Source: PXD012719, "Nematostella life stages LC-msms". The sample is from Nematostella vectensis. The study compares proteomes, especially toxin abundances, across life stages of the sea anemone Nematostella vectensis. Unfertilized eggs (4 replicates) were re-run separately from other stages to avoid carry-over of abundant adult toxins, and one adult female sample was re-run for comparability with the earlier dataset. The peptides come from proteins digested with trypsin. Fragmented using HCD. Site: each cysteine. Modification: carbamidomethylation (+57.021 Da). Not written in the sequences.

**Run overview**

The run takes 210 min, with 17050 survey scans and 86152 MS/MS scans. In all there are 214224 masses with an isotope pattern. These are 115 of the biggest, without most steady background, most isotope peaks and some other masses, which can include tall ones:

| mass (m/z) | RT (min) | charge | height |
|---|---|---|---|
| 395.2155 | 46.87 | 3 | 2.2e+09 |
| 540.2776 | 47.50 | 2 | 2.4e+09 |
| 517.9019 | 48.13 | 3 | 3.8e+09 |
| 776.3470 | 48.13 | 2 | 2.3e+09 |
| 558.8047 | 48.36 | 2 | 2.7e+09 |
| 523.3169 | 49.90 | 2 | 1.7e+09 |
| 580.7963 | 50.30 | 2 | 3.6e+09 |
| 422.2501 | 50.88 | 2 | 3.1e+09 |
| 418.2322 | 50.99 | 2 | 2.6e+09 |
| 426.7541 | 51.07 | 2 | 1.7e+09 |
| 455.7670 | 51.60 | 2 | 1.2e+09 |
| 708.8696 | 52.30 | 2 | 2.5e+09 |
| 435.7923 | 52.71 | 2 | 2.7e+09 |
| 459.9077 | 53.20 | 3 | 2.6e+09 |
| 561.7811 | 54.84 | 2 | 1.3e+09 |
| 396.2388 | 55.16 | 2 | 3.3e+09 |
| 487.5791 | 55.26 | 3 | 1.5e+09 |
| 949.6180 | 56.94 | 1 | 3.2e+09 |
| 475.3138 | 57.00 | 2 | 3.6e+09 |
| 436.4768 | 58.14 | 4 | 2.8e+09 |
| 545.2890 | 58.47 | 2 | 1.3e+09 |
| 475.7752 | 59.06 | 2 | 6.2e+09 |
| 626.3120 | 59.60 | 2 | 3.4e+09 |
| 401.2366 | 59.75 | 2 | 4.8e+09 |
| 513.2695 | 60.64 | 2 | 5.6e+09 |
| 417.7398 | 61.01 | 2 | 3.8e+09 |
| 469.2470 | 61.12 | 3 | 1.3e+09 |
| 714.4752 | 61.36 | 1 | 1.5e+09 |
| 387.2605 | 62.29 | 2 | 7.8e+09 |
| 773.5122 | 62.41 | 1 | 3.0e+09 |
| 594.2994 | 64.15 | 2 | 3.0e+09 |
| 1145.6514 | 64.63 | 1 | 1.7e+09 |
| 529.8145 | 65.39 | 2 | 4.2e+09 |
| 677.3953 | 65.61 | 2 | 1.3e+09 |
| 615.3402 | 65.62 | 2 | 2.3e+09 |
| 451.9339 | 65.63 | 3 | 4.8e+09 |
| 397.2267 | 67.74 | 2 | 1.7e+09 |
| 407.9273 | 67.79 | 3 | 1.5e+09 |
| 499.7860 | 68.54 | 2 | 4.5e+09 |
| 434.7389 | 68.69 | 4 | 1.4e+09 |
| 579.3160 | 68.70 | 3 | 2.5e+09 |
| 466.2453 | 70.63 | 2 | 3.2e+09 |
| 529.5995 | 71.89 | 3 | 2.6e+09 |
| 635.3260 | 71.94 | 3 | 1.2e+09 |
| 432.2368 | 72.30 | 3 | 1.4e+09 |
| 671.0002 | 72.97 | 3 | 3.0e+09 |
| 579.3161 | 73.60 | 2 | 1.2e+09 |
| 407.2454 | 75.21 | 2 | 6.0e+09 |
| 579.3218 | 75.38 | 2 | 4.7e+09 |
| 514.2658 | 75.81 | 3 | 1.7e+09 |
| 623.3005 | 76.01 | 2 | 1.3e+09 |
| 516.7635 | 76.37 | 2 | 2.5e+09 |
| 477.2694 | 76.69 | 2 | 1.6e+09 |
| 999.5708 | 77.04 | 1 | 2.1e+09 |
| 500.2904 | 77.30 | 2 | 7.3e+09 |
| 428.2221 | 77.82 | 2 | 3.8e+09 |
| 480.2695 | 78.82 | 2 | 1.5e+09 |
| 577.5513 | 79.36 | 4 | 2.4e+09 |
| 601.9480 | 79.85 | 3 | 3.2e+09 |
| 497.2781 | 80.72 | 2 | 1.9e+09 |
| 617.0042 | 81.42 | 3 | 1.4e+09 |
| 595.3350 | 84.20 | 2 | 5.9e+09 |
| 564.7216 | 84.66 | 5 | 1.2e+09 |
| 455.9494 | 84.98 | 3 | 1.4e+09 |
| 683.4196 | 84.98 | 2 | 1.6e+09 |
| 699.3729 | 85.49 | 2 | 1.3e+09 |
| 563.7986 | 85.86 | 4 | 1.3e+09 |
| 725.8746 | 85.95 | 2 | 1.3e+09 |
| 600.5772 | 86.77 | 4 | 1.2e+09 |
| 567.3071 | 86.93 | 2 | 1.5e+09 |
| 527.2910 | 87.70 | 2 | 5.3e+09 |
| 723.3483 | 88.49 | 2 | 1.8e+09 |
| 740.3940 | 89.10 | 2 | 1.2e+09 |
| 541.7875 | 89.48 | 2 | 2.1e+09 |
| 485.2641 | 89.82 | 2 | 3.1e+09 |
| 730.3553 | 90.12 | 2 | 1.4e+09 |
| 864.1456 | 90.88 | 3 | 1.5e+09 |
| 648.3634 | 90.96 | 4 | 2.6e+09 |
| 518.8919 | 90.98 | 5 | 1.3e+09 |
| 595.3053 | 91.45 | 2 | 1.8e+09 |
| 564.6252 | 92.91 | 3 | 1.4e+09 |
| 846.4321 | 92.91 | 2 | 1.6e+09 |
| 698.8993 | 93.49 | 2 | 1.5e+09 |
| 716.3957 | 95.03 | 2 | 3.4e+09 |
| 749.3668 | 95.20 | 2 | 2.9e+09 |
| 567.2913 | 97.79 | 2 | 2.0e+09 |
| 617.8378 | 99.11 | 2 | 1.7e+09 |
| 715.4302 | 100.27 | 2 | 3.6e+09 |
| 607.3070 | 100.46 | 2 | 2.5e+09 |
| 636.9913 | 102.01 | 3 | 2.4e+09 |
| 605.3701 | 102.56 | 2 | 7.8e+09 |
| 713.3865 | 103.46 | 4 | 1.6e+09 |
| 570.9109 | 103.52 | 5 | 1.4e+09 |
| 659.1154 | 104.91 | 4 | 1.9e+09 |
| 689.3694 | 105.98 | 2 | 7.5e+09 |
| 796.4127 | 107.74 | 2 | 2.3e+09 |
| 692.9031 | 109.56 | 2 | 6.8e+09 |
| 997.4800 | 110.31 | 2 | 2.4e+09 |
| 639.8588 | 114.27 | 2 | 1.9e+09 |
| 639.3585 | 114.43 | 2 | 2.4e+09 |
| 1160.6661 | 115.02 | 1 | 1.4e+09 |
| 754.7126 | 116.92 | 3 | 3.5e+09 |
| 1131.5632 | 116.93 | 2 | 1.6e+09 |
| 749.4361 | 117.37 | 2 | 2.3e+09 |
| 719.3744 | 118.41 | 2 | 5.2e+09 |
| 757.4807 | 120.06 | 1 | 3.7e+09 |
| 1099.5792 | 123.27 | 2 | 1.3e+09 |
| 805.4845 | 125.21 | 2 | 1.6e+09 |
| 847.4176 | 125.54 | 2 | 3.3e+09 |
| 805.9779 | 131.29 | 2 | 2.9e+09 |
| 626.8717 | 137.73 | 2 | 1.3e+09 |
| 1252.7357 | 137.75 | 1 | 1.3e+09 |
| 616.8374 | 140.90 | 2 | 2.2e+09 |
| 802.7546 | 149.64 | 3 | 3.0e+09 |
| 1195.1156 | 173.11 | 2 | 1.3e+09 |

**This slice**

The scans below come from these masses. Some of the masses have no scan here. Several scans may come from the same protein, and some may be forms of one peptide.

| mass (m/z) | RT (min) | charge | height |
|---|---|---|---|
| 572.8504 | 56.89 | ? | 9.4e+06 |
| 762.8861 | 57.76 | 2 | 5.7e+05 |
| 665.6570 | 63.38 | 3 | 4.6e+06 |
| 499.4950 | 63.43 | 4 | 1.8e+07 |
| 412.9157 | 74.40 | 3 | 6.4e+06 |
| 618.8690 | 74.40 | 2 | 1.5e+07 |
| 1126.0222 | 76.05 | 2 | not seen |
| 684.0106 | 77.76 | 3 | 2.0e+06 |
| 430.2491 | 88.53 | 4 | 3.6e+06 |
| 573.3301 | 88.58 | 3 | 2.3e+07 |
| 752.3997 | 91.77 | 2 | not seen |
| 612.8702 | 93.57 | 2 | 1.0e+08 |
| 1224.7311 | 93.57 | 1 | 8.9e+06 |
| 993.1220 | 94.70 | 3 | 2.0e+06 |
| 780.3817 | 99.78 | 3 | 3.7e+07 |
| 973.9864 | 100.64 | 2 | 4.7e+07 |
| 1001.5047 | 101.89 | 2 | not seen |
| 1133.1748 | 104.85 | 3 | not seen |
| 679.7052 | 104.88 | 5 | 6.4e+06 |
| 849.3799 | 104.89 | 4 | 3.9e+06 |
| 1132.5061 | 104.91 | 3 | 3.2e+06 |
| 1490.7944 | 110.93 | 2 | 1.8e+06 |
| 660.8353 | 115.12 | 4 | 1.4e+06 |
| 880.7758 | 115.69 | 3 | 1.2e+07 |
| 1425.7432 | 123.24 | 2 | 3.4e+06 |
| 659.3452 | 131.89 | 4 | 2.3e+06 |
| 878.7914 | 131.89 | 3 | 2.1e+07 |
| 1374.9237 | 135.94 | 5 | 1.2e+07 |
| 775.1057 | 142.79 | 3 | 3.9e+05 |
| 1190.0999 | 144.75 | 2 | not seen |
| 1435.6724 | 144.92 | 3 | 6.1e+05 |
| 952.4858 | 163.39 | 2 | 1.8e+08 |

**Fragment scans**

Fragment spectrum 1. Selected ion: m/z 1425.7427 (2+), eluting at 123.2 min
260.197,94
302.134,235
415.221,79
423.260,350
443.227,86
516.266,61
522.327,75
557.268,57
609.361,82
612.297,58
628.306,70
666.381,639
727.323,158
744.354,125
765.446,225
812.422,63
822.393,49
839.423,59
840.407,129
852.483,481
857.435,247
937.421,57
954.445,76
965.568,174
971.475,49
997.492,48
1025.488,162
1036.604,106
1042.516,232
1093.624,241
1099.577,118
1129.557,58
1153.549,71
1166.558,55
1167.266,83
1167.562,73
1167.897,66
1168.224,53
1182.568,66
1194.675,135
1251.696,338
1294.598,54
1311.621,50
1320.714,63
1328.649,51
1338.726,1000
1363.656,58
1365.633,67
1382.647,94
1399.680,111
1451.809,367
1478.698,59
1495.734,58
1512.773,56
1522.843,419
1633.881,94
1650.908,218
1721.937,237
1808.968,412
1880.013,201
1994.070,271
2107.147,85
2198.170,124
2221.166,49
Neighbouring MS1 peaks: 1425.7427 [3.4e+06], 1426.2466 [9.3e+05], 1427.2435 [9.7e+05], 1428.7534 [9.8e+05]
ID: SDVITNNLNASAQAISGTGALSVGSVYLK
Probability: 99%
Explained peaks:
- 260.197: y2
- 302.134: b3
- 415.221: b4
- 423.260: y3
- 443.227: internal-ITNN
- 516.266: b5
- 522.327: y4
- 609.361: y5
- 612.297: b6-H2O
- 666.381: y6
- 727.323: b7-NH3
- 744.354: b7
- 765.446: y7
- 839.423: b8-H2O
- 840.407: b8-NH3
- 852.483: y8
- 857.435: b8
- 954.445: b9-NH3
- 965.568: y9
- 971.475: b9
- 1025.488: b10-NH3
- 1036.604: y10
- 1042.516: b10
- 1093.624: y11
- 1129.557: b11
- 1182.568: b12-H2O
- 1194.675: y12
- 1251.696: y13
- 1311.621: b13-NH3
- 1320.714: y14-H2O
- 1328.649: b13
- 1338.726: y14
- 1382.647: b14-NH3
- 1399.680: b14
- 1451.809: y15
- 1495.734: b15-NH3
- 1512.773: b15
- 1522.843: y16
- 1633.881: y17-NH3
- 1650.908: y17
- 1721.937: y18
- 1808.968: y19
- 1880.013: y20
- 1994.070: y21
- 2107.147: y22
- 2221.166: y23

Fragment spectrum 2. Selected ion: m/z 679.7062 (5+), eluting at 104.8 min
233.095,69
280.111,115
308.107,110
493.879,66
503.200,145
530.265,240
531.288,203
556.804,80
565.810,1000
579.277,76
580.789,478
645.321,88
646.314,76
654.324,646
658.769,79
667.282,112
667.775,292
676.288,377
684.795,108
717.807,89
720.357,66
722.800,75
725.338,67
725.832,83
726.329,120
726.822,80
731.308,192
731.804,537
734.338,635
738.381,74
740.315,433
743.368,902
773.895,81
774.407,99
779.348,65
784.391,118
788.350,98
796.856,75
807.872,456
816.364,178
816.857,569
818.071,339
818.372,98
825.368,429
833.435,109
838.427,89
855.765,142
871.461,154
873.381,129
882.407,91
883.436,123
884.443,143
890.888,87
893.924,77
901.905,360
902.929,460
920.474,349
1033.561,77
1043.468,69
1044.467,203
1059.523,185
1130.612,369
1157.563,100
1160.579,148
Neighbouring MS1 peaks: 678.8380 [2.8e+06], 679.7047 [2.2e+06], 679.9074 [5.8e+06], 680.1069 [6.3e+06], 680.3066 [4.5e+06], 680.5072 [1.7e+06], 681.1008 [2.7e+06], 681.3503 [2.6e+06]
ID: QGSSHDWSHITDQIGMFCFTGMKPDQVER
Probability: 90%
Explained peaks:
- 280.111: internal-FC-CO
- 308.107: internal-FC
- 493.879: b13+++
- 530.265: y9++
- 531.288: y4
- 580.789: y10++
- 645.321: y11-H2O++
- 646.314: y5
- 654.324: y11++
- 667.282: b12-H2O++
- 667.775: b12-NH3++
- 676.288: b12++
- 725.338: y12-H2O++
- 725.832: y12-NH3++
- 726.329: y12-NH3++ iso1
- 731.308: b13-H2O++
- 731.804: b13-NH3++
- 734.338: y12++
- 740.315: b13++
- 743.368: y6
- 788.350: b14-NH3++
- 796.856: b14++
- 807.872: y13++
- 816.364: b15-H2O++
- 816.857: b15-NH3++
- 825.368: b15++
- 871.461: y7
- 890.888: b16++
- 901.905: y15++
- 1059.523: y9
- 1160.579: y10

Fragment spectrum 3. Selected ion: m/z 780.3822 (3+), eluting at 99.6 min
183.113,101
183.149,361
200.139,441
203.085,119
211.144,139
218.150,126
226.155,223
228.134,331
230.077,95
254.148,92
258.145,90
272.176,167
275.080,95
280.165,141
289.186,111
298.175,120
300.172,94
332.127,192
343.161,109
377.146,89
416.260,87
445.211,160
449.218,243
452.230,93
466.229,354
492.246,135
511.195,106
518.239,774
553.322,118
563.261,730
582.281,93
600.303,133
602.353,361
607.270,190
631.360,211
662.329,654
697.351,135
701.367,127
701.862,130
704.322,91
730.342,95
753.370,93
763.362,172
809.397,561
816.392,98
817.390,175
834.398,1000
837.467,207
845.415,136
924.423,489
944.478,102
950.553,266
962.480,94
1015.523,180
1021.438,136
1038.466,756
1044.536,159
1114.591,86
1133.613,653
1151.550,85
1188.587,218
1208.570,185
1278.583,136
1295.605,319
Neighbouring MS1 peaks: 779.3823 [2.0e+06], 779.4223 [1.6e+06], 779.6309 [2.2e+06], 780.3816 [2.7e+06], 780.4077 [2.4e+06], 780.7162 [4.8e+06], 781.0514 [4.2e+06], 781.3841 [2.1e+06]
ID: NLDKEYAPISGLNDFVNCAAK
Probability: 99%
Explained peaks:
- 183.149: internal-PI-CO
- 200.139: a2
- 211.144: internal-PI
- 218.150: y2
- 228.134: b2
- 230.077: internal-ND
- 258.145: internal-KE
- 275.080: internal-NC
- 280.165: internal-PIS-H2O
- 289.186: y3
- 298.175: internal-PIS
- 343.161: b3
- 377.146: internal-NDF
- 449.218: y4
- 466.229: b8++
- 492.246: internal-KEYA
- 563.261: y5
- 600.303: b5
- 662.329: y6
- 753.370: y14++
- 763.362: b6
- 809.397: y7
- 816.392: b7-H2O
- 834.398: b7
- 924.423: y8
- 1021.438: y9-NH3
- 1038.466: y9
- 1044.536: b9
- 1151.550: y10
- 1188.587: b11
- 1208.570: y11
- 1278.583: y12-NH3
- 1295.605: y12

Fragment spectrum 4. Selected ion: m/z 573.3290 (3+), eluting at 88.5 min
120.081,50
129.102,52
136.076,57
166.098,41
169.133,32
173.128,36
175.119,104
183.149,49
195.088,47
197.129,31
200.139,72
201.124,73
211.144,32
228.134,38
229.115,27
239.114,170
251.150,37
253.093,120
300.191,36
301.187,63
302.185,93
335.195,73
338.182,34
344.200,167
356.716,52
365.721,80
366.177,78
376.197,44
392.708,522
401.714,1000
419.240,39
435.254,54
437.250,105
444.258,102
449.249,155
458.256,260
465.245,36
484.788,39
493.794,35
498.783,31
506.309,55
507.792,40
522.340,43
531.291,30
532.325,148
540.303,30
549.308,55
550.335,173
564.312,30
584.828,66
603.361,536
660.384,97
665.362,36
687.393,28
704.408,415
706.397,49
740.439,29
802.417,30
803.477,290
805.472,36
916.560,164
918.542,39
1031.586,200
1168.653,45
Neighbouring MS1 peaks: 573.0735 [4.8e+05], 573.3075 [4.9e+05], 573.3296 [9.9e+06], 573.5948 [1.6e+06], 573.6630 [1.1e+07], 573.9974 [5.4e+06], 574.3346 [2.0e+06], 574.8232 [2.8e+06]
ID: HTVVLHDLVTPIFAR
Probability: 75%
Explained peaks:
- 120.081: imm. F
- 173.128: internal-TV-CO
- 175.119: y1
- 183.149: internal-PI-CO
- 201.124: internal-TV
- 211.144: internal-PI
- 239.114: b2
- 251.150: internal-LH
- 253.093: internal-HD
- 300.191: internal-TVV
- 302.185: y5++
- 335.195: b6-H2O++
- 338.182: b3
- 344.200: b6++
- 366.177: internal-LHD
- 376.197: y3-NH3
- 392.708: b7-H2O++
- 401.714: b7++
- 419.240: b4-H2O
- 437.250: b4
- 449.249: b8-H2O++
- 458.256: b8++
- 465.245: internal-VLHD
- 498.783: b9-H2O++
- 506.309: y4
- 507.792: b9++
- 522.340: a5
- 532.325: b5-H2O
- 549.308: b10-H2O++
- 550.335: b5
- 584.828: y10++
- 603.361: y5
- 687.393: b6
- 704.408: y6
- 740.439: y13++
- 802.417: b7
- 803.477: y7
- 916.560: y8
- 1031.586: y9
- 1168.653: y10

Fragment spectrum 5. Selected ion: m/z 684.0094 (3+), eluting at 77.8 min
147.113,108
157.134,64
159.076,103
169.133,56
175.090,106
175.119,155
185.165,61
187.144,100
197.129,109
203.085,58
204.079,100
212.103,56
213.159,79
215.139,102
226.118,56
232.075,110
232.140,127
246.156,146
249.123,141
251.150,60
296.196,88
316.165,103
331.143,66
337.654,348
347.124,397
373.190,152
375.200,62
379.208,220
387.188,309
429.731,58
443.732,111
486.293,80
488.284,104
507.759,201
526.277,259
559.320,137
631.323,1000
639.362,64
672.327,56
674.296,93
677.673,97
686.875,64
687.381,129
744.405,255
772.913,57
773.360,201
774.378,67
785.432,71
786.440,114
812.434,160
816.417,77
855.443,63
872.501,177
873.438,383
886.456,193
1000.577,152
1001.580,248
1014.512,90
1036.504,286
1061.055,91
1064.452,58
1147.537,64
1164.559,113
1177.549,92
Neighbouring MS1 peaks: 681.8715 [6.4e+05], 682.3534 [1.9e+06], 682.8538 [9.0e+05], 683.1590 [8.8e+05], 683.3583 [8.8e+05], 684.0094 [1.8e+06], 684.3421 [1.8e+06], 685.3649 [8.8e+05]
ID: HLNHGDVLQYGEQALEAR
Probability: 99%
Explained peaks:
- 175.119: y1
- 246.156: y2
- 251.150: b2
- 337.654: b6++
- 375.200: y3
- 387.188: b7++
- 443.732: b8++
- 488.284: y4
- 507.759: b9++
- 559.320: y5
- 674.296: b6
- 687.381: y6
- 773.360: b7
- 816.417: y7
- 855.443: y8-H2O
- 873.438: y8
- 886.456: b8
- 1014.512: b9
- 1036.504: y9
- 1147.537: y10-NH3
- 1164.559: y10
Looks chimeric with: EFTQKDEDAIKIPVMER (3+, m/z 683.68): y5 631.323, y6 744.405, y7 872.501, b9 1064.452

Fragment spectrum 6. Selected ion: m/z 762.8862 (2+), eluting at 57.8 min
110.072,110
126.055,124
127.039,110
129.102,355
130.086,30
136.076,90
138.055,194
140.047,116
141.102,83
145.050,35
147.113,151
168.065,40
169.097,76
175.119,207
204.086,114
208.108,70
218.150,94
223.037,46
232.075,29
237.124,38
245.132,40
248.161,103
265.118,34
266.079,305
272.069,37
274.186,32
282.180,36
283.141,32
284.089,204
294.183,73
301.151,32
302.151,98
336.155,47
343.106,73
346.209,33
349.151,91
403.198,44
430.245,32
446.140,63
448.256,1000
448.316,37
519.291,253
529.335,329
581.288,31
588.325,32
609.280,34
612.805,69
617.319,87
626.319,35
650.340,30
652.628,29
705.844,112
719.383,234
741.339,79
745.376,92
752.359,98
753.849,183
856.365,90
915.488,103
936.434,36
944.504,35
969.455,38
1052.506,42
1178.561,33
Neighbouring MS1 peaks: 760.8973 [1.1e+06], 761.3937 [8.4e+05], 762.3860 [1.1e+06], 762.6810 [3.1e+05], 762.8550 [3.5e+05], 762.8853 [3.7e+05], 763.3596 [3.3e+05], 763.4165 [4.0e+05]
ID: LWGDHGQAALEQAK isolated at M+1
Probability: 90%
Explained peaks:
- 110.072: imm. H
- 129.102: y1-H2O
- 130.086: y1-NH3
- 147.113: y1
- 218.150: y2
- 346.209: y3
- 581.288: a5
- 609.280: b5
- 612.805: y12++
- 705.844: y13++
- 915.488: y9
- 936.434: b9
- 1178.561: b11

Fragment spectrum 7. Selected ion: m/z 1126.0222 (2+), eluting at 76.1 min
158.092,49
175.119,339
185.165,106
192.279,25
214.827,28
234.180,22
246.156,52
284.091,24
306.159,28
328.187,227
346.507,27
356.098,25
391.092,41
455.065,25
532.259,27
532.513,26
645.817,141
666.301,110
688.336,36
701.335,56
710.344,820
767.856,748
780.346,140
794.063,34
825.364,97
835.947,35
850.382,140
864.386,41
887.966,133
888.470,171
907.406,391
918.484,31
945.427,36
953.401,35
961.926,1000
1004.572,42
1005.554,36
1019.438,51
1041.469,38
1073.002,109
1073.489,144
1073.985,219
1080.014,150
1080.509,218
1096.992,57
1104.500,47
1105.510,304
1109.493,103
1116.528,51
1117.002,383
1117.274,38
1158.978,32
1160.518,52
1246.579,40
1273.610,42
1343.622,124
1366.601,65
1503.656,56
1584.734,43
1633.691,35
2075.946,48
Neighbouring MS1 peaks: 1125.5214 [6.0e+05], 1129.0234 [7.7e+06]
ID: VIDLCDDEINRGPSPCYAR isolated at M+1
Probability: 99%
Explained peaks:
- 158.092: y1-NH3
- 175.119: y1
- 185.165: a2
- 246.156: y2
- 328.187: b3
- 391.092: internal-CDD
- 532.259: y9++
- 645.817: y11++
- 666.301: y5
- 701.335: y12-H2O++
- 710.344: y12++
- 767.856: y13++
- 825.364: y14++
- 850.382: y7
- 907.406: y8
- 953.401: y16-NH3++
- 961.926: y16++
- 1019.438: y17++
- 1073.489: b9
- 1116.528: prec-H2O++
- 1117.002: prec-NH3++
- 1160.518: y10-NH3
- 1273.610: y11-NH3
- 1343.622: b11
- 1584.734: b14

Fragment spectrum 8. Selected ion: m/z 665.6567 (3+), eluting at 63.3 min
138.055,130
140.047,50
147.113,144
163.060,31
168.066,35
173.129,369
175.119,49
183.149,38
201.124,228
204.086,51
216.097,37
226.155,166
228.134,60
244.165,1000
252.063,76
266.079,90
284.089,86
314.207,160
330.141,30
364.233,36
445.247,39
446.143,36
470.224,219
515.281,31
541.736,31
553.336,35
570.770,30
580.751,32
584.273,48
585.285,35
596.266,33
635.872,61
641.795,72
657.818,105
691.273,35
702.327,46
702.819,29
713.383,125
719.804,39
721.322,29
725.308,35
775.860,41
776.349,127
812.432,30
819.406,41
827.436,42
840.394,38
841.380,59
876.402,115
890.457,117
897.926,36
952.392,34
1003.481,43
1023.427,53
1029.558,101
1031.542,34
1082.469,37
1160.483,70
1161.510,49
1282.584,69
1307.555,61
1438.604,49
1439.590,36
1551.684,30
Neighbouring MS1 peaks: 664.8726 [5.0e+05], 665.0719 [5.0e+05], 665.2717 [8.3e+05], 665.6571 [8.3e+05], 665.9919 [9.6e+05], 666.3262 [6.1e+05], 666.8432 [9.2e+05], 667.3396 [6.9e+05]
ID: SIIMFHACAHNPTGVDPK
Probability: 99%
Explained peaks:
- 147.113: y1
- 173.129: a2
- 201.124: b2
- 226.155: y2-H2O
- 244.165: y2
- 314.207: b3
- 445.247: b4
- 470.224: internal-PTGVD
- 515.281: y5
- 641.795: b11++
- 702.327: y13++
- 713.383: y7
- 775.860: y14++
- 841.380: y15++
- 876.402: b16++
- 897.926: y16++
- 1282.584: b11

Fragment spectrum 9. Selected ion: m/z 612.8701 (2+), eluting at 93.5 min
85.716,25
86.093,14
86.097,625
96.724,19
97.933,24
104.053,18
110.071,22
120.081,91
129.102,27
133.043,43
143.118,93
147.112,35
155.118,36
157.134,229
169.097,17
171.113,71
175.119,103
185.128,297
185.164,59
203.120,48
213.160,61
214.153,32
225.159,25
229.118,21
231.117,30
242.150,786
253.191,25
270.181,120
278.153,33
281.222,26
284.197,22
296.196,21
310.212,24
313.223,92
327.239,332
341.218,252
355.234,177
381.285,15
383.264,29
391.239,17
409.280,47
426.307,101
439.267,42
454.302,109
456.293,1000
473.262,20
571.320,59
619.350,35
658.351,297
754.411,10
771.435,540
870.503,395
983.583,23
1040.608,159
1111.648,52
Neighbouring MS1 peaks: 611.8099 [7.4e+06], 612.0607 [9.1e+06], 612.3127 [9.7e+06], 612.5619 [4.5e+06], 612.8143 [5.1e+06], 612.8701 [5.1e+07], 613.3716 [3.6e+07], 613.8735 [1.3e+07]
ID: IAGLVLSDPALR
Probability: 99%
Explained peaks:
- 86.097: imm. L/I
- 143.118: internal-GL-CO
- 157.134: a2
- 169.097: internal-PA
- 171.113: internal-GL
- 175.119: y1
- 185.128: b2
- 185.164: internal-LV-CO
- 213.160: internal-LV
- 214.153: a3
- 242.150: b3
- 270.181: internal-GLV
- 327.239: a4
- 341.218: internal-AGLV
- 355.234: b4
- 383.264: internal-GLVL
- 426.307: a5
- 439.267: y4-NH3
- 454.302: b5
- 456.293: y4
- 571.320: y5
- 658.351: y6
- 754.411: y7-NH3
- 771.435: y7
- 870.503: y8
- 983.583: y9
- 1040.608: y10
- 1111.648: y11

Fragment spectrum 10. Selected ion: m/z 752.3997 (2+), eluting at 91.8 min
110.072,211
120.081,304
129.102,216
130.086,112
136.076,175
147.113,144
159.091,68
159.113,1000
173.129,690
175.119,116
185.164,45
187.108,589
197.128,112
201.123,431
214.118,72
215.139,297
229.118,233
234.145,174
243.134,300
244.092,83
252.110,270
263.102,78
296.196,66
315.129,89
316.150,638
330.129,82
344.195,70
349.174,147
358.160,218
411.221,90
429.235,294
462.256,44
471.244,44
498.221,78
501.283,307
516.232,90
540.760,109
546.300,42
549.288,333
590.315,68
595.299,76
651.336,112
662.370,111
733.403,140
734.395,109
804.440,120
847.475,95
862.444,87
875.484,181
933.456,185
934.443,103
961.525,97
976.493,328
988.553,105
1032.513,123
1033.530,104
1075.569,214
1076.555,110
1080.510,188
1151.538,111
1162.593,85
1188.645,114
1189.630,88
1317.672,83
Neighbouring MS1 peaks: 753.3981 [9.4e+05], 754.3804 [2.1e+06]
ID: SVELVNEAISIDSK
Probability: 99%
Explained peaks:
- 129.102: y1-H2O
- 130.086: y1-NH3
- 147.113: y1
- 159.113: a2
- 173.129: internal-IS-CO
- 187.108: b2
- 201.123: internal-IS
- 214.118: internal-VN
- 215.139: internal-EL-CO
- 229.118: internal-VE
- 234.145: y2
- 243.134: internal-EL
- 244.092: internal-NE
- 315.129: internal-NEA
- 316.150: b3
- 349.174: y3
- 411.221: b4-H2O
- 429.235: b4
- 462.256: y4
- 549.288: y5
- 662.370: y6
- 733.403: y7
- 862.444: y8
- 976.493: y9
- 1075.569: y10
- 1188.645: y11

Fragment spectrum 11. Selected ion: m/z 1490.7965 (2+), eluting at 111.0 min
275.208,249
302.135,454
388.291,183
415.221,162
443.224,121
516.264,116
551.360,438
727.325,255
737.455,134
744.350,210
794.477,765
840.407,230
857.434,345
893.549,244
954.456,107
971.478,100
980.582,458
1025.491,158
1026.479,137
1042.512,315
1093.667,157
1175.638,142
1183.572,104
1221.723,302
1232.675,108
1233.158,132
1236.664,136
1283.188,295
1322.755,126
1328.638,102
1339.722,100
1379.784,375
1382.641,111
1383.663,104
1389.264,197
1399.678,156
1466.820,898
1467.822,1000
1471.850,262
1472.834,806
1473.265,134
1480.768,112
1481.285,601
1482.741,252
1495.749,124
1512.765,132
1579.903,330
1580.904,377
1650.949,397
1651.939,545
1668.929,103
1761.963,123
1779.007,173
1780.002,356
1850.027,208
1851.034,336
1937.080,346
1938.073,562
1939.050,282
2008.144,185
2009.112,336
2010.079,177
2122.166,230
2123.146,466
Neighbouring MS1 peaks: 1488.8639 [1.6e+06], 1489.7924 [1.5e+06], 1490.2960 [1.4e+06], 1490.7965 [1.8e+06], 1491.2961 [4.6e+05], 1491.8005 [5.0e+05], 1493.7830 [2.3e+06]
ID: SDVITNNLNASAQAISGTGALSVGSVYLKK isolated at M+2
Probability: 99%
Explained peaks:
- 275.208: y2
- 302.135: b3
- 388.291: y3
- 415.221: b4
- 443.224: internal-ITNN
- 516.264: b5
- 551.360: y4
- 727.325: b7-NH3
- 737.455: y6
- 744.350: b7
- 794.477: y7
- 840.407: b8-NH3
- 857.434: b8
- 893.549: y8
- 954.456: b9-NH3
- 971.478: b9
- 980.582: y9
- 1025.491: b10-NH3
- 1042.512: b10
- 1093.667: y10
- 1183.572: b12-NH3
- 1221.723: y12
- 1322.755: y13
- 1328.638: b13
- 1379.784: y14
- 1382.641: b14-NH3
- 1399.678: b14
- 1466.820: y15
- 1467.822: y15 iso1
- 1480.768: prec-H2O++
- 1481.285: prec-NH3++
- 1495.749: b15-NH3
- 1512.765: b15
- 1579.903: y16
- 1580.904: y16 iso1
- 1650.949: y17
- 1651.939: y17 iso1
- 1761.963: y18-NH3
- 1779.007: y18
- 1780.002: y18 iso1
- 1850.027: y19
- 1851.034: y19 iso1
- 1937.080: y20
- 1938.073: y20 iso1
- 2008.144: y21
- 2122.166: y22

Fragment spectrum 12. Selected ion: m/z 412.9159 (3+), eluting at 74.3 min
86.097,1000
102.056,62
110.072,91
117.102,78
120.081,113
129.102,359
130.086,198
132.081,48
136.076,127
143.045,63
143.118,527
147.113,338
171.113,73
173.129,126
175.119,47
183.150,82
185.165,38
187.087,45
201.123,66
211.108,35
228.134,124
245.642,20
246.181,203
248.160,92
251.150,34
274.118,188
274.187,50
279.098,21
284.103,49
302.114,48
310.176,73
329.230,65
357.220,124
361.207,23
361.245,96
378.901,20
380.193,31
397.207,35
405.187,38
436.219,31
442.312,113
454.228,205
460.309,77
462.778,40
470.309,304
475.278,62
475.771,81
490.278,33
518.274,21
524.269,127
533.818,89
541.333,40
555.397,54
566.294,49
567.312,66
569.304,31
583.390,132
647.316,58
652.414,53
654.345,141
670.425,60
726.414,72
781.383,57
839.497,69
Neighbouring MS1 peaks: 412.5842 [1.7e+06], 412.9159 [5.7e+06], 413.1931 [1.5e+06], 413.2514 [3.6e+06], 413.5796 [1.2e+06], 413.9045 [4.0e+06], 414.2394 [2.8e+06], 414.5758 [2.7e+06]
ID: RSILLSIGSYK
Probability: 90%
Alternatives: GIVQLHELSLK, probability 5%
The fragments do not clearly separate these candidates.
Explained peaks (top candidate):
- 86.097: imm. L/I
- 129.102: y1-H2O
- 130.086: y1-NH3
- 136.076: imm. Y
- 143.118: internal-IG-CO
- 147.113: y1
- 171.113: internal-IG
- 173.129: internal-SI-CO
- 201.123: internal-SI
- 310.176: y2
- 329.230: a3
- 357.220: b3
- 397.207: y3
- 436.219: y4-H2O
- 442.312: a4
- 454.228: y4
- 470.309: b4
- 555.397: a5
- 567.312: y5
- 583.390: b5
- 652.414: b6-H2O
- 654.345: y6
- 670.425: b6

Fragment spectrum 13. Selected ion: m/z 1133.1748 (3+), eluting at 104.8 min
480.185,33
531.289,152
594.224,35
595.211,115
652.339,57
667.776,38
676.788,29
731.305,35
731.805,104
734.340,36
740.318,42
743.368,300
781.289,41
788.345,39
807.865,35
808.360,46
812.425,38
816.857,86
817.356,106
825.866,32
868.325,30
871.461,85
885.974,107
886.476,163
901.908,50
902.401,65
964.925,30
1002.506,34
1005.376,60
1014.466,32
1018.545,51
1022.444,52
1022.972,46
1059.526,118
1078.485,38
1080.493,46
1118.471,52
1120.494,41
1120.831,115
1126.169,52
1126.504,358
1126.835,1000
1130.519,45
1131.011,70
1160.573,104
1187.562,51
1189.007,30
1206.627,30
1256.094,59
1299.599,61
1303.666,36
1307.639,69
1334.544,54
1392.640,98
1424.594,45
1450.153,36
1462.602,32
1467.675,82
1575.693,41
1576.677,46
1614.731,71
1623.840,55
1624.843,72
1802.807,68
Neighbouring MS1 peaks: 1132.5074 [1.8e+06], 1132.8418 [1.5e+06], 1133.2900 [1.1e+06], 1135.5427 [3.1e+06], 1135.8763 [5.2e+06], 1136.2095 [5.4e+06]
ID: QGSSHDWSHITDQ(deam)IGMFCFTGMKPDQVER isolated at M+2
Probability: 90%
Explained peaks:
- 480.185: b5-NH3
- 531.289: y4
- 594.224: b6-H2O
- 595.211: b6-NH3
- 667.776: b12-NH3++
- 731.805: b13-H2O++
- 734.340: y12++
- 743.368: y6
- 781.289: b7-NH3
- 788.345: b14-H2O++
- 807.865: y13++
- 808.360: y13++ iso1
- 816.857: b15-H2O++
- 817.356: b15-NH3++
- 825.866: b15++
- 868.325: b8-NH3
- 871.461: y7
- 901.908: y15++
- 964.925: b17++
- 1002.506: y8
- 1005.376: b9-NH3
- 1014.466: y17-NH3++
- 1022.972: y17++
- 1059.526: y9
- 1080.493: y18++
- 1118.471: b19++
- 1126.504: prec-H2O+++
- 1126.835: prec-NH3+++
- 1131.011: y19++
- 1160.573: y10
- 1187.562: y20++
- 1189.007: b21-NH3++
- 1256.094: y21++
- 1299.599: y22++
- 1307.639: y11
- 1334.544: b12-NH3
- 1392.640: y23++
- 1424.594: b25-NH3++
- 1450.153: y24++
- 1462.602: b13-H2O
- 1467.675: y12
- 1575.693: b14-H2O
- 1576.677: b14-NH3
- 1614.731: y13
- 1802.807: y15

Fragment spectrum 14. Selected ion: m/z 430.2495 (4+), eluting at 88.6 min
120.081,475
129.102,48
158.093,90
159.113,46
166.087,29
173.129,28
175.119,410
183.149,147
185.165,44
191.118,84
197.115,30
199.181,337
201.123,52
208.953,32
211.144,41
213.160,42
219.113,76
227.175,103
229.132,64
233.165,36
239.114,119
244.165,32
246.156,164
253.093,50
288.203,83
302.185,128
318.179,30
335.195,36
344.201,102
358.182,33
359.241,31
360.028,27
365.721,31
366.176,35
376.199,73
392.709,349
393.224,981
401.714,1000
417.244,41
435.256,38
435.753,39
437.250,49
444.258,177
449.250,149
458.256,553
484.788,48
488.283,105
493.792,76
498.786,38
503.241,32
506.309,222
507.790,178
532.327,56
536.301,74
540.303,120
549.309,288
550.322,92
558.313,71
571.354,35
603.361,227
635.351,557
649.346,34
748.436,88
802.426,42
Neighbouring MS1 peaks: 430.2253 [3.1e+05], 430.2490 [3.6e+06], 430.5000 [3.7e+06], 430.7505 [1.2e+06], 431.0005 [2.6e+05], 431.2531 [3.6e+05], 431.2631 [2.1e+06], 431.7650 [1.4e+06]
ID: HTVVLHDLVTPIFAR
Probability: 75%
Explained peaks:
- 120.081: imm. F
- 158.093: y1-NH3
- 173.129: internal-TV-CO
- 175.119: y1
- 183.149: internal-PI-CO
- 185.165: internal-VL-CO
- 191.118: internal-FA-CO
- 197.115: y3++
- 201.123: internal-TV
- 211.144: internal-PI
- 213.160: internal-VL
- 219.113: internal-FA
- 229.132: y2-NH3
- 239.114: b2
- 246.156: y2
- 253.093: internal-HD
- 302.185: y5++
- 335.195: b6-H2O++
- 344.201: b6++
- 366.176: internal-LHD
- 376.199: y3-NH3
- 392.709: b7-H2O++
- 393.224: y3
- 401.714: b7++
- 437.250: b4
- 449.250: b8-H2O++
- 458.256: b8++
- 498.786: b9-H2O++
- 506.309: y4
- 507.790: b9++
- 532.327: b5-H2O
- 549.309: b10-H2O++
- 558.313: b10++
- 603.361: y5
- 802.426: b7

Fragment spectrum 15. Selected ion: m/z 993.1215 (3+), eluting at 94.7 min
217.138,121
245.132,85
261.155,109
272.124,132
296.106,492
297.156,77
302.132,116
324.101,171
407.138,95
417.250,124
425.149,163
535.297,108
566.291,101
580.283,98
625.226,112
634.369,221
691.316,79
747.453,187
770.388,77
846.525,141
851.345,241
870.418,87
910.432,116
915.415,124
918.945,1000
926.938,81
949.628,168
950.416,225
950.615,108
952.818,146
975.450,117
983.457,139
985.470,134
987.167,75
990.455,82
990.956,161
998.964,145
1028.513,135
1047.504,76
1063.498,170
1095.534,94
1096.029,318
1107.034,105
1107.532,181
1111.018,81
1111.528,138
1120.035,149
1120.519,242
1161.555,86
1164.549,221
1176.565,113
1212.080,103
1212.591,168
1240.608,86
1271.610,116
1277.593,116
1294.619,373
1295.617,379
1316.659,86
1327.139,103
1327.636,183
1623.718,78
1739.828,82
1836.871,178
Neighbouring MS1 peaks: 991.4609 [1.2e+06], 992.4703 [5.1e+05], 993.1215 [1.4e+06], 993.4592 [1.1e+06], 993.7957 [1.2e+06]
ID: CYTEAIELCPPENKQDLSTFYQNR isolated at M+1
Probability: 99%
Explained peaks:
- 296.106: a2
- 302.132: internal-TEA
- 324.101: b2
- 407.138: b3-H2O
- 425.149: b3
- 566.291: internal-PPENK
- 580.283: y4
- 625.226: b5
- 870.418: y14++
- 910.432: y15-NH3++
- 918.945: y15++
- 990.455: y16-NH3++
- 990.956: y16-NH3++ iso1
- 998.964: y16++
- 1028.513: y8
- 1111.018: y18-H2O++
- 1111.528: y18-H2O++ iso1
- 1120.035: y18++
- 1176.565: y19++
- 1212.080: y20++
- 1212.591: y20++ iso1
- 1271.610: y10
- 1327.139: y22++
- 1327.636: y22++ iso1
- 1739.828: y14
- 1836.871: y15

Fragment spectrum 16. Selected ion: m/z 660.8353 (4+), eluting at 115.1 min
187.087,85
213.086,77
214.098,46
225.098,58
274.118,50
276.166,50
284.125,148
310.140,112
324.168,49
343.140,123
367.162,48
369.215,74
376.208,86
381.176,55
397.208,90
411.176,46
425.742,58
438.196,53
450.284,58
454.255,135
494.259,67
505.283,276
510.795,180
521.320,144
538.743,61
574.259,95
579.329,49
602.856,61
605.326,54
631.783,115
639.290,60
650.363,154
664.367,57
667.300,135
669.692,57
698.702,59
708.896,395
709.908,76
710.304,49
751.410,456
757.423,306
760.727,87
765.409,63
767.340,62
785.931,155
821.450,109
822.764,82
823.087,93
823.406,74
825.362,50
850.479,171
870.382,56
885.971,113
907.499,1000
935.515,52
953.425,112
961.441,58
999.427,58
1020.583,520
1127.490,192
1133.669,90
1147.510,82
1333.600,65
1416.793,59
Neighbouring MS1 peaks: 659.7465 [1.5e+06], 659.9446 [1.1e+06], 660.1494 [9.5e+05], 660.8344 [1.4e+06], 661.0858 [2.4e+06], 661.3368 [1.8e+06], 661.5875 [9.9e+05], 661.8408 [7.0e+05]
ID: SSWWSHVEAGPPDAILGVTEAFKR
Probability: 99%
Explained peaks:
- 213.086: internal-PD
- 225.098: internal-SH
- 274.118: internal-SW
- 284.125: internal-PDA
- 310.140: internal-PPD
- 324.168: internal-SHV
- 343.140: b3-H2O
- 367.162: internal-GPPD
- 376.208: y6++
- 381.176: internal-PPDA
- 397.208: internal-PDAI
- 411.176: internal-WSH
- 425.742: y7++
- 450.284: y3
- 454.255: y8++
- 494.259: internal-PPDAI
- 505.283: y14+++
- 510.795: y9++
- 521.320: y4
- 602.856: y11++
- 650.363: y5
- 669.692: y19+++
- 698.702: y20+++
- 708.896: y13++
- 751.410: y6
- 757.423: y14++
- 760.727: y21+++
- 785.931: y15++
- 821.450: y16++
- 822.764: y22+++
- 850.479: y7
- 870.382: b7
- 885.971: y17++
- 907.499: y8
- 935.515: y18++
- 999.427: b8
- 1020.583: y9
- 1127.490: b10
- 1133.669: y10
- 1416.793: y13

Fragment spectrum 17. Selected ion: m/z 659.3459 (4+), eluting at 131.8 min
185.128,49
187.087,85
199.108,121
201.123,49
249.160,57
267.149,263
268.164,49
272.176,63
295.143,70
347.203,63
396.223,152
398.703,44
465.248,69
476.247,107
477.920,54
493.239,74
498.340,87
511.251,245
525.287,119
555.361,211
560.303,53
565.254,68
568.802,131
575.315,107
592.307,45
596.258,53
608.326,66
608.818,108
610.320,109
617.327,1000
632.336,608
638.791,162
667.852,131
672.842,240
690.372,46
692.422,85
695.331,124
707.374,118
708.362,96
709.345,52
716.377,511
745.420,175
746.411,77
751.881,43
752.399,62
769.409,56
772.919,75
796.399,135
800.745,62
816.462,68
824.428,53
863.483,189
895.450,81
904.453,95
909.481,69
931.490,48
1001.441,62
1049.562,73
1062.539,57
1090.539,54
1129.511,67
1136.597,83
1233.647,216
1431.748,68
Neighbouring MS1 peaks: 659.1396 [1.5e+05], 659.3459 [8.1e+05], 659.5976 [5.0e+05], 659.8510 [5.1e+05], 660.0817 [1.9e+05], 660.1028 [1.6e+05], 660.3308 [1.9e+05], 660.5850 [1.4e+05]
ID: FFPGIQDVWLPTPSWGNHGPILR
Probability: 99%
Explained peaks:
- 199.108: internal-PT
- 267.149: a2
- 268.164: internal-PGI
- 295.143: b2
- 396.223: internal-PGIQ
- 477.920: y13+++
- 498.340: y4
- 511.251: internal-PGIQD
- 525.287: y9++
- 555.361: y5
- 568.802: y10++
- 608.326: y11-H2O++
- 608.818: y11-NH3++
- 610.320: internal-PGIQDV
- 617.327: y11++
- 667.852: y12++
- 692.422: y6
- 707.374: y13-H2O++
- 716.377: y13++
- 772.919: y14++
- 863.483: y8
- 904.453: b8
- 1049.562: y9
- 1062.539: a9
- 1090.539: b9
- 1136.597: y10
- 1233.647: y11
- 1431.748: y13

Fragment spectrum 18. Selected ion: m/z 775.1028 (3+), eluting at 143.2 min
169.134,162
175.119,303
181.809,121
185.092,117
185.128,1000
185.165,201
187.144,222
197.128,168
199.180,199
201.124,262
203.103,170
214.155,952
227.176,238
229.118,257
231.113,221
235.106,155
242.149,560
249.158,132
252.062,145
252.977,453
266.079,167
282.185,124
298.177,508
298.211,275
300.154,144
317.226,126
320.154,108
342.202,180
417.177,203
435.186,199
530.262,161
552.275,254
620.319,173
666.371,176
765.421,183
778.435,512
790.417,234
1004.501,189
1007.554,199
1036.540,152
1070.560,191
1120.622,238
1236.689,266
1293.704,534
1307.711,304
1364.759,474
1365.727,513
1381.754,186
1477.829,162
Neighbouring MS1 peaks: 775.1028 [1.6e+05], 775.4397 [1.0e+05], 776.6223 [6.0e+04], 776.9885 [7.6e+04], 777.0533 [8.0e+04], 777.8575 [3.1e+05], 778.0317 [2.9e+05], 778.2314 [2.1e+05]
ID: no confident match

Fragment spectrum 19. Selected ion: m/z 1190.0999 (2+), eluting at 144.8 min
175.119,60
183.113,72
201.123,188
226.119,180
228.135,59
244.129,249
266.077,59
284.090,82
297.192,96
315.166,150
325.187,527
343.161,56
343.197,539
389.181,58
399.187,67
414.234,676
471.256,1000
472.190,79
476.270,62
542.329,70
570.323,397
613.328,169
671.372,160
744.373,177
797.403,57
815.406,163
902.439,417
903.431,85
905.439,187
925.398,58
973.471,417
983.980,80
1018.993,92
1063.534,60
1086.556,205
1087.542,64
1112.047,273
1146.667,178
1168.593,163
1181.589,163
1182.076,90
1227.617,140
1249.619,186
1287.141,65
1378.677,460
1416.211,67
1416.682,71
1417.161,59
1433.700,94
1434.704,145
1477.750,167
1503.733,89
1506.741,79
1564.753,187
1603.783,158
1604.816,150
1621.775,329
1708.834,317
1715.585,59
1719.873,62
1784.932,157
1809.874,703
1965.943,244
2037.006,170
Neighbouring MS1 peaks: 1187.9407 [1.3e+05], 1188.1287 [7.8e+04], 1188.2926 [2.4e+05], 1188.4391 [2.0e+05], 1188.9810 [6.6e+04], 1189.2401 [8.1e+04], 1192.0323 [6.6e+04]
ID: (carb)-ISVAGVTSGSVEYLASAMHEVTK
Probability: 90%
Explained peaks:
- 183.113: internal-VT-H2O
- 201.123: internal-VT
- 226.119: b2-H2O
- 228.135: internal-VAG
- 244.129: b2
- 315.166: internal-SVAG
- 325.187: b3-H2O
- 343.197: b3
- 414.234: b4
- 471.256: b5
- 476.270: y4
- 542.329: a6
- 570.323: b6
- 613.328: y5
- 671.372: b7
- 744.373: y6
- 797.403: b9-H2O
- 815.406: y7
- 902.439: y8
- 905.439: y17++
- 973.471: y9
- 1018.993: y20++
- 1086.556: y10
- 1112.047: y22++
- 1181.589: prec-NH3++
- 1249.619: y11
- 1378.677: y12
- 1477.750: b15
- 1564.753: y14
- 1603.783: y15-H2O
- 1621.775: y15
- 1708.834: y16
- 1809.874: y17
- 1965.943: y19
- 2037.006: y20

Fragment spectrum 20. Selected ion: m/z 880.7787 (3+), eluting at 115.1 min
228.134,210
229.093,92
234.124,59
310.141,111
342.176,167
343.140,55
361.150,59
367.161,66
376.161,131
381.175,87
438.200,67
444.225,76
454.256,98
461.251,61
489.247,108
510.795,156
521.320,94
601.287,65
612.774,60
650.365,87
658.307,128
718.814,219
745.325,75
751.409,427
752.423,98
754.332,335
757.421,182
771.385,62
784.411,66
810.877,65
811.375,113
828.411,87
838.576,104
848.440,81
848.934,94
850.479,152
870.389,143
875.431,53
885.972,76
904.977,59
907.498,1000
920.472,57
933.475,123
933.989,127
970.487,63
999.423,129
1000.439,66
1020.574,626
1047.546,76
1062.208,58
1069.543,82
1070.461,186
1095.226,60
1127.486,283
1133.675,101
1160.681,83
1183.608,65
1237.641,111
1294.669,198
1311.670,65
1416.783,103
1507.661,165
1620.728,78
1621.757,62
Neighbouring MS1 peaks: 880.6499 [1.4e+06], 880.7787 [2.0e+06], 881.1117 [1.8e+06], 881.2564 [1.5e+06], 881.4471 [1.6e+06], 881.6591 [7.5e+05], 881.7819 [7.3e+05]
The same neutral mass as scan 16, in a different charge state and at about the same time. Shared peaks include that scan's y8, y8++, y9, y9++, y10, y13, y14++ and y17++.
ID: SSWWSHVEAGPPDAILGVTEAFKR
Probability: 99%
Explained peaks:
- 310.141: internal-PPD
- 343.140: b3-H2O
- 361.150: b3
- 367.161: internal-GPPD
- 381.175: internal-PPDA
- 454.256: y8++
- 510.795: y9++
- 521.320: y4
- 612.774: b11++
- 650.365: y5
- 718.814: b13++
- 745.325: b14-H2O++
- 751.409: y6
- 754.332: b14++
- 757.421: y14++
- 810.877: b15++
- 811.375: b15++ iso1
- 850.479: y7
- 870.389: b7
- 885.972: y17++
- 907.498: y8
- 999.423: b8
- 1020.574: y9
- 1047.546: y20++
- 1070.461: b9
- 1127.486: b10
- 1133.675: y10
- 1416.783: y13
- 1507.661: b14
- 1620.728: b15

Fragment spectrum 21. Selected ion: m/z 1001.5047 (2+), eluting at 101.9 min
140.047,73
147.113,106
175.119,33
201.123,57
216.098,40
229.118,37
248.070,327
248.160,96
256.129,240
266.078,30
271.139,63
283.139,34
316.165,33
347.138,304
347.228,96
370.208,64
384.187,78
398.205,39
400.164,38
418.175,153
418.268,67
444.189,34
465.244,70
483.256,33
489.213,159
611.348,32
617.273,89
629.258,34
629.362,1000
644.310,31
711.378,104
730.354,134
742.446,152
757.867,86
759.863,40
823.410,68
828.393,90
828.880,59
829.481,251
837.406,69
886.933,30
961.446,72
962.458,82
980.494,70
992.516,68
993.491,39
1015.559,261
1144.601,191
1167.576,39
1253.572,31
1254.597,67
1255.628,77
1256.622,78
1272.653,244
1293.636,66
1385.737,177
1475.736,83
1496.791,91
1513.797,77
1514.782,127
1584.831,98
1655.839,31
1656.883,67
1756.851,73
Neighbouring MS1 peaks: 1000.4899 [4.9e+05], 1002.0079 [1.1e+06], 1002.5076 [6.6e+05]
ID: SCVAAQLQEWSLPNATVK
Probability: 99%
Explained peaks:
- 147.113: y1
- 201.123: internal-SL
- 248.070: b2
- 271.139: internal-AAQ
- 283.139: internal-PNA
- 347.138: b3
- 347.228: y3
- 370.208: internal-QLQ
- 384.187: internal-PNAT
- 400.164: b4-H2O
- 418.175: b4
- 418.268: y4
- 444.189: internal-QEW
- 483.256: internal-PNATV
- 489.213: b5
- 611.348: y6-H2O
- 617.273: b6
- 629.362: y6
- 730.354: b7
- 742.446: y7
- 829.481: y8
- 1015.559: y9
- 1144.601: y10
- 1255.628: y11-NH3
- 1256.622: y11-NH3 iso1
- 1272.653: y11
- 1385.737: y12
- 1496.791: y13-NH3
- 1513.797: y13
- 1584.831: y14
- 1756.851: b16

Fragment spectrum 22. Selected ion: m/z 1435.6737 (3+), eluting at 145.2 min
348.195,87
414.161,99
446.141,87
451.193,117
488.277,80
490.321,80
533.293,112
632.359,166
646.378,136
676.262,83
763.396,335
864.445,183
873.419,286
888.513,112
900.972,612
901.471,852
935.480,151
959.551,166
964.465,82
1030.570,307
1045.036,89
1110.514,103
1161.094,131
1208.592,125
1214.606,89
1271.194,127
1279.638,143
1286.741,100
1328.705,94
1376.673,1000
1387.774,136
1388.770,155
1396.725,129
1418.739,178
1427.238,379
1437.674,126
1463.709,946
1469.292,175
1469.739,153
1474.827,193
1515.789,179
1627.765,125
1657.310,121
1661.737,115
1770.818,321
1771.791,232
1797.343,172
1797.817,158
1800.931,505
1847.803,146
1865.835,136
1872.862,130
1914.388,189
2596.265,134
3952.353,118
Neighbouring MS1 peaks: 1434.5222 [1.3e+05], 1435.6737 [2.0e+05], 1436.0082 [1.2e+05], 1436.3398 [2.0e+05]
ID: AYLESFSQDEIFSDDLQGQ(deam)DDVPNDSPFLAALEEIKEK isolated at M+1
Probability: 40%
Alternatives: AYLESFSQDEIFSDDLQ(deam)GQDDVPNDSPFLAALEEIKEK isolated at M+1, probability 40%; AYLESFSQ(deam)DEIFSDDLQGQDDVPNDSPFLAALEEIKEK isolated at M+1, probability 5%
Explained peaks (top candidate):
- 348.195: b3
- 414.161: internal-PNDS
- 646.378: y5
- 888.513: y7
- 900.972: y16++
- 901.471: y16++ iso1
- 959.551: y8
- 1030.570: y9
- 1387.774: y12
- 1388.770: y12 iso1
- 1437.674: y26++
- 1474.827: y13
- 1797.343: y32++
- 1800.931: y16
- 1914.388: y34++
Looks chimeric with: ASLLMNNESGQTNFEDIGAQVLTTGSYSPASDAATMVDAISK (3+, m/z 1435.68): y5 533.293, y6 632.359, y8 864.445, b8 873.419, y14 1376.673, y15 1463.709, y18 1770.818

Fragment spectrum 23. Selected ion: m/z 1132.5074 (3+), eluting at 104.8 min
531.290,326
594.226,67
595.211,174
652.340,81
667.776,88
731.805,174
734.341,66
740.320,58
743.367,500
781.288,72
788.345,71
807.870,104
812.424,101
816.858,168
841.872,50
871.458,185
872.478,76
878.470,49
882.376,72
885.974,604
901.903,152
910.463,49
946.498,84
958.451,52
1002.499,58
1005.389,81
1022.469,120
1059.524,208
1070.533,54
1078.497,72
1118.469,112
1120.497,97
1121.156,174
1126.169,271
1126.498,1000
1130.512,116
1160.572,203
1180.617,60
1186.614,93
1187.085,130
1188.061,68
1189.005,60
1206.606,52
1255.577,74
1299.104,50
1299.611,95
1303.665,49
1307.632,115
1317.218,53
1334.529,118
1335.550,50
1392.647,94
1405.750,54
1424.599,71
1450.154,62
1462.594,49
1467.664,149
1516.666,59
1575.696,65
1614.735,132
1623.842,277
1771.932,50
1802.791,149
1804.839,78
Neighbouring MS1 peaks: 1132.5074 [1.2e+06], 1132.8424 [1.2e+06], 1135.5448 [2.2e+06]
ID: QGSSHDWSHITDQIGMFCFTGMKPDQVER isolated at M+1
Probability: 99%
Explained peaks:
- 531.290: y4
- 594.226: b6-H2O
- 595.211: b6-NH3
- 667.776: b12-NH3++
- 731.805: b13-NH3++
- 734.341: y12++
- 740.320: b13++
- 743.367: y6
- 781.288: b7-NH3
- 788.345: b14-NH3++
- 807.870: y13++
- 816.858: b15-NH3++
- 871.458: y7
- 882.376: b16-NH3++
- 901.903: y15++
- 958.451: y16++
- 1002.499: y8
- 1005.389: b9-NH3
- 1022.469: y17++
- 1059.524: y9
- 1118.469: b10-NH3
- 1126.169: prec-H2O+++
- 1126.498: prec-NH3+++
- 1130.512: y19++
- 1160.572: y10
- 1255.577: y21++
- 1299.104: y22++
- 1299.611: y22++ iso1
- 1307.632: y11
- 1334.529: b12-NH3
- 1462.594: b13-NH3
- 1467.664: y12
- 1575.696: b14-NH3
- 1614.735: y13
- 1802.791: y15

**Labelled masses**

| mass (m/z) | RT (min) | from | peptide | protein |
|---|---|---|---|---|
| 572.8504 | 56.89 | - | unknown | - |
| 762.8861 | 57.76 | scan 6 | LWGDHGQAALEQAK isolated at M+1 | NEDD8-activating enzyme E1 regulatory subunit (A7RV71) |
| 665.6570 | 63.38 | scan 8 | SIIMFHACAHNPTGVDPK | Aspartate aminotransferase (A7RMR5) |
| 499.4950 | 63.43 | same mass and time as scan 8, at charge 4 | SIIMFHACAHNPTGVDPK | Aspartate aminotransferase (A7RMR5) |
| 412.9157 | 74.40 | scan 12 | RSILLSIGSYK | Multifunctional protein CAD (A7SF31) |
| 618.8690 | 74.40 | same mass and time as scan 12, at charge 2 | RSILLSIGSYK | Multifunctional protein CAD (A7SF31) |
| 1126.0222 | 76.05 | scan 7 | VIDLCDDEINRGPSPCYAR isolated at M+1 | Mitochondrial import receptor subunit TOM70 (A7RTM1) |
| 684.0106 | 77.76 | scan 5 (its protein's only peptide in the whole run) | HLNHGDVLQYGEQALEAR | Persulfide dioxygenase ETHE1, mitochondrial (A7T2J2) (rests on one peptide) |
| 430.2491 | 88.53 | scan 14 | HTVVLHDLVTPIFAR (uncertain) | - |
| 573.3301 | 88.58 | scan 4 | HTVVLHDLVTPIFAR (uncertain) | - |
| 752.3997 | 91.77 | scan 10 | SVELVNEAISIDSK | Mitochondrial import receptor subunit TOM70 (A7RTM1) |
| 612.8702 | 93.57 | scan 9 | IAGLVLSDPALR | Aspartate aminotransferase (A7RMR5) |
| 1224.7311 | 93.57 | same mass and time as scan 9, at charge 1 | IAGLVLSDPALR | Aspartate aminotransferase (A7RMR5) |
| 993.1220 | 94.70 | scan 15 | CYTEAIELCPPENKQDLSTFYQNR isolated at M+1 | Mitochondrial import receptor subunit TOM70 (A7RTM1) |
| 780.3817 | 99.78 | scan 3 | NLDKEYAPISGLNDFVNCAAK | Aspartate aminotransferase (A7RMR5) |
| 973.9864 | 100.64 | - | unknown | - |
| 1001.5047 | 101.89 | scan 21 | SCVAAQLQEWSLPNATVK | NEDD8-activating enzyme E1 regulatory subunit (A7RV71) |
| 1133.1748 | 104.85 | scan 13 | QGSSHDWSHITDQ(deam)IGMFCFTGMKPDQVER isolated at M+2 | Aspartate aminotransferase (A7RMR5) |
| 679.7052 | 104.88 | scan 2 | QGSSHDWSHITDQIGMFCFTGMKPDQVER | Aspartate aminotransferase (A7RMR5) |
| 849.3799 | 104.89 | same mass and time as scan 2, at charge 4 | QGSSHDWSHITDQIGMFCFTGMKPDQVER | Aspartate aminotransferase (A7RMR5) |
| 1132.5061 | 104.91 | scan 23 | QGSSHDWSHITDQIGMFCFTGMKPDQVER isolated at M+1 | Aspartate aminotransferase (A7RMR5) |
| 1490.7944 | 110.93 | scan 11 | SDVITNNLNASAQAISGTGALSVGSVYLKK isolated at M+2 | Aspartate aminotransferase (A7RMR5) |
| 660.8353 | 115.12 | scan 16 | SSWWSHVEAGPPDAILGVTEAFKR | Aspartate aminotransferase (A7RMR5) |
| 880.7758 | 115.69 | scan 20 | SSWWSHVEAGPPDAILGVTEAFKR | Aspartate aminotransferase (A7RMR5) |
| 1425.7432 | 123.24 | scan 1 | SDVITNNLNASAQAISGTGALSVGSVYLK | Aspartate aminotransferase (A7RMR5) |
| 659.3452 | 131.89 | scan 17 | FFPGIQDVWLPTPSWGNHGPILR | Aspartate aminotransferase (A7RMR5) |
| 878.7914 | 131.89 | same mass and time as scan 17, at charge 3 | FFPGIQDVWLPTPSWGNHGPILR | Aspartate aminotransferase (A7RMR5) |
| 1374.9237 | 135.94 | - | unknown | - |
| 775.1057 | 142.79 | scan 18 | unknown | - |
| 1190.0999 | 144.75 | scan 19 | (carb)-ISVAGVTSGSVEYLASAMHEVTK | Aspartate aminotransferase (A7RMR5) |
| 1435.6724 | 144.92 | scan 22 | AYLESFSQDEIFSDDLQGQ(deam)DDVPNDSPFLAALEEIKEK isolated at M+1 (uncertain) | Mitochondrial import receptor subunit TOM70 (A7RTM1) |
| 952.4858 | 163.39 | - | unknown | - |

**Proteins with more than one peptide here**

- Scans 1, 2, 3, 8, 9, 11, 13, 16, 17, 19, 20 and 23: 9 peptides of Aspartate aminotransferase (NEMVEDRAFT_v1g86861, A7RMR5). These scans cover residues 8-31, 66-86, 93-145, 180-197, 301-312, 340-368 and 383-405 of its 405 residues.
- Scans 6 and 21: 2 peptides of NEDD8-activating enzyme E1 regulatory subunit (NEMVEDRAFT_v1g182319, A7RV71). These scans cover residues 18-31 and 458-475 of its 534 residues.
- Scans 7, 10, 15 and 22: 4 peptides of Mitochondrial import receptor subunit TOM70 (NEMVEDRAFT_v1g234457, A7RTM1). These scans cover residues 101-124, 224-261, 266-284 and 486-499 of its 565 residues.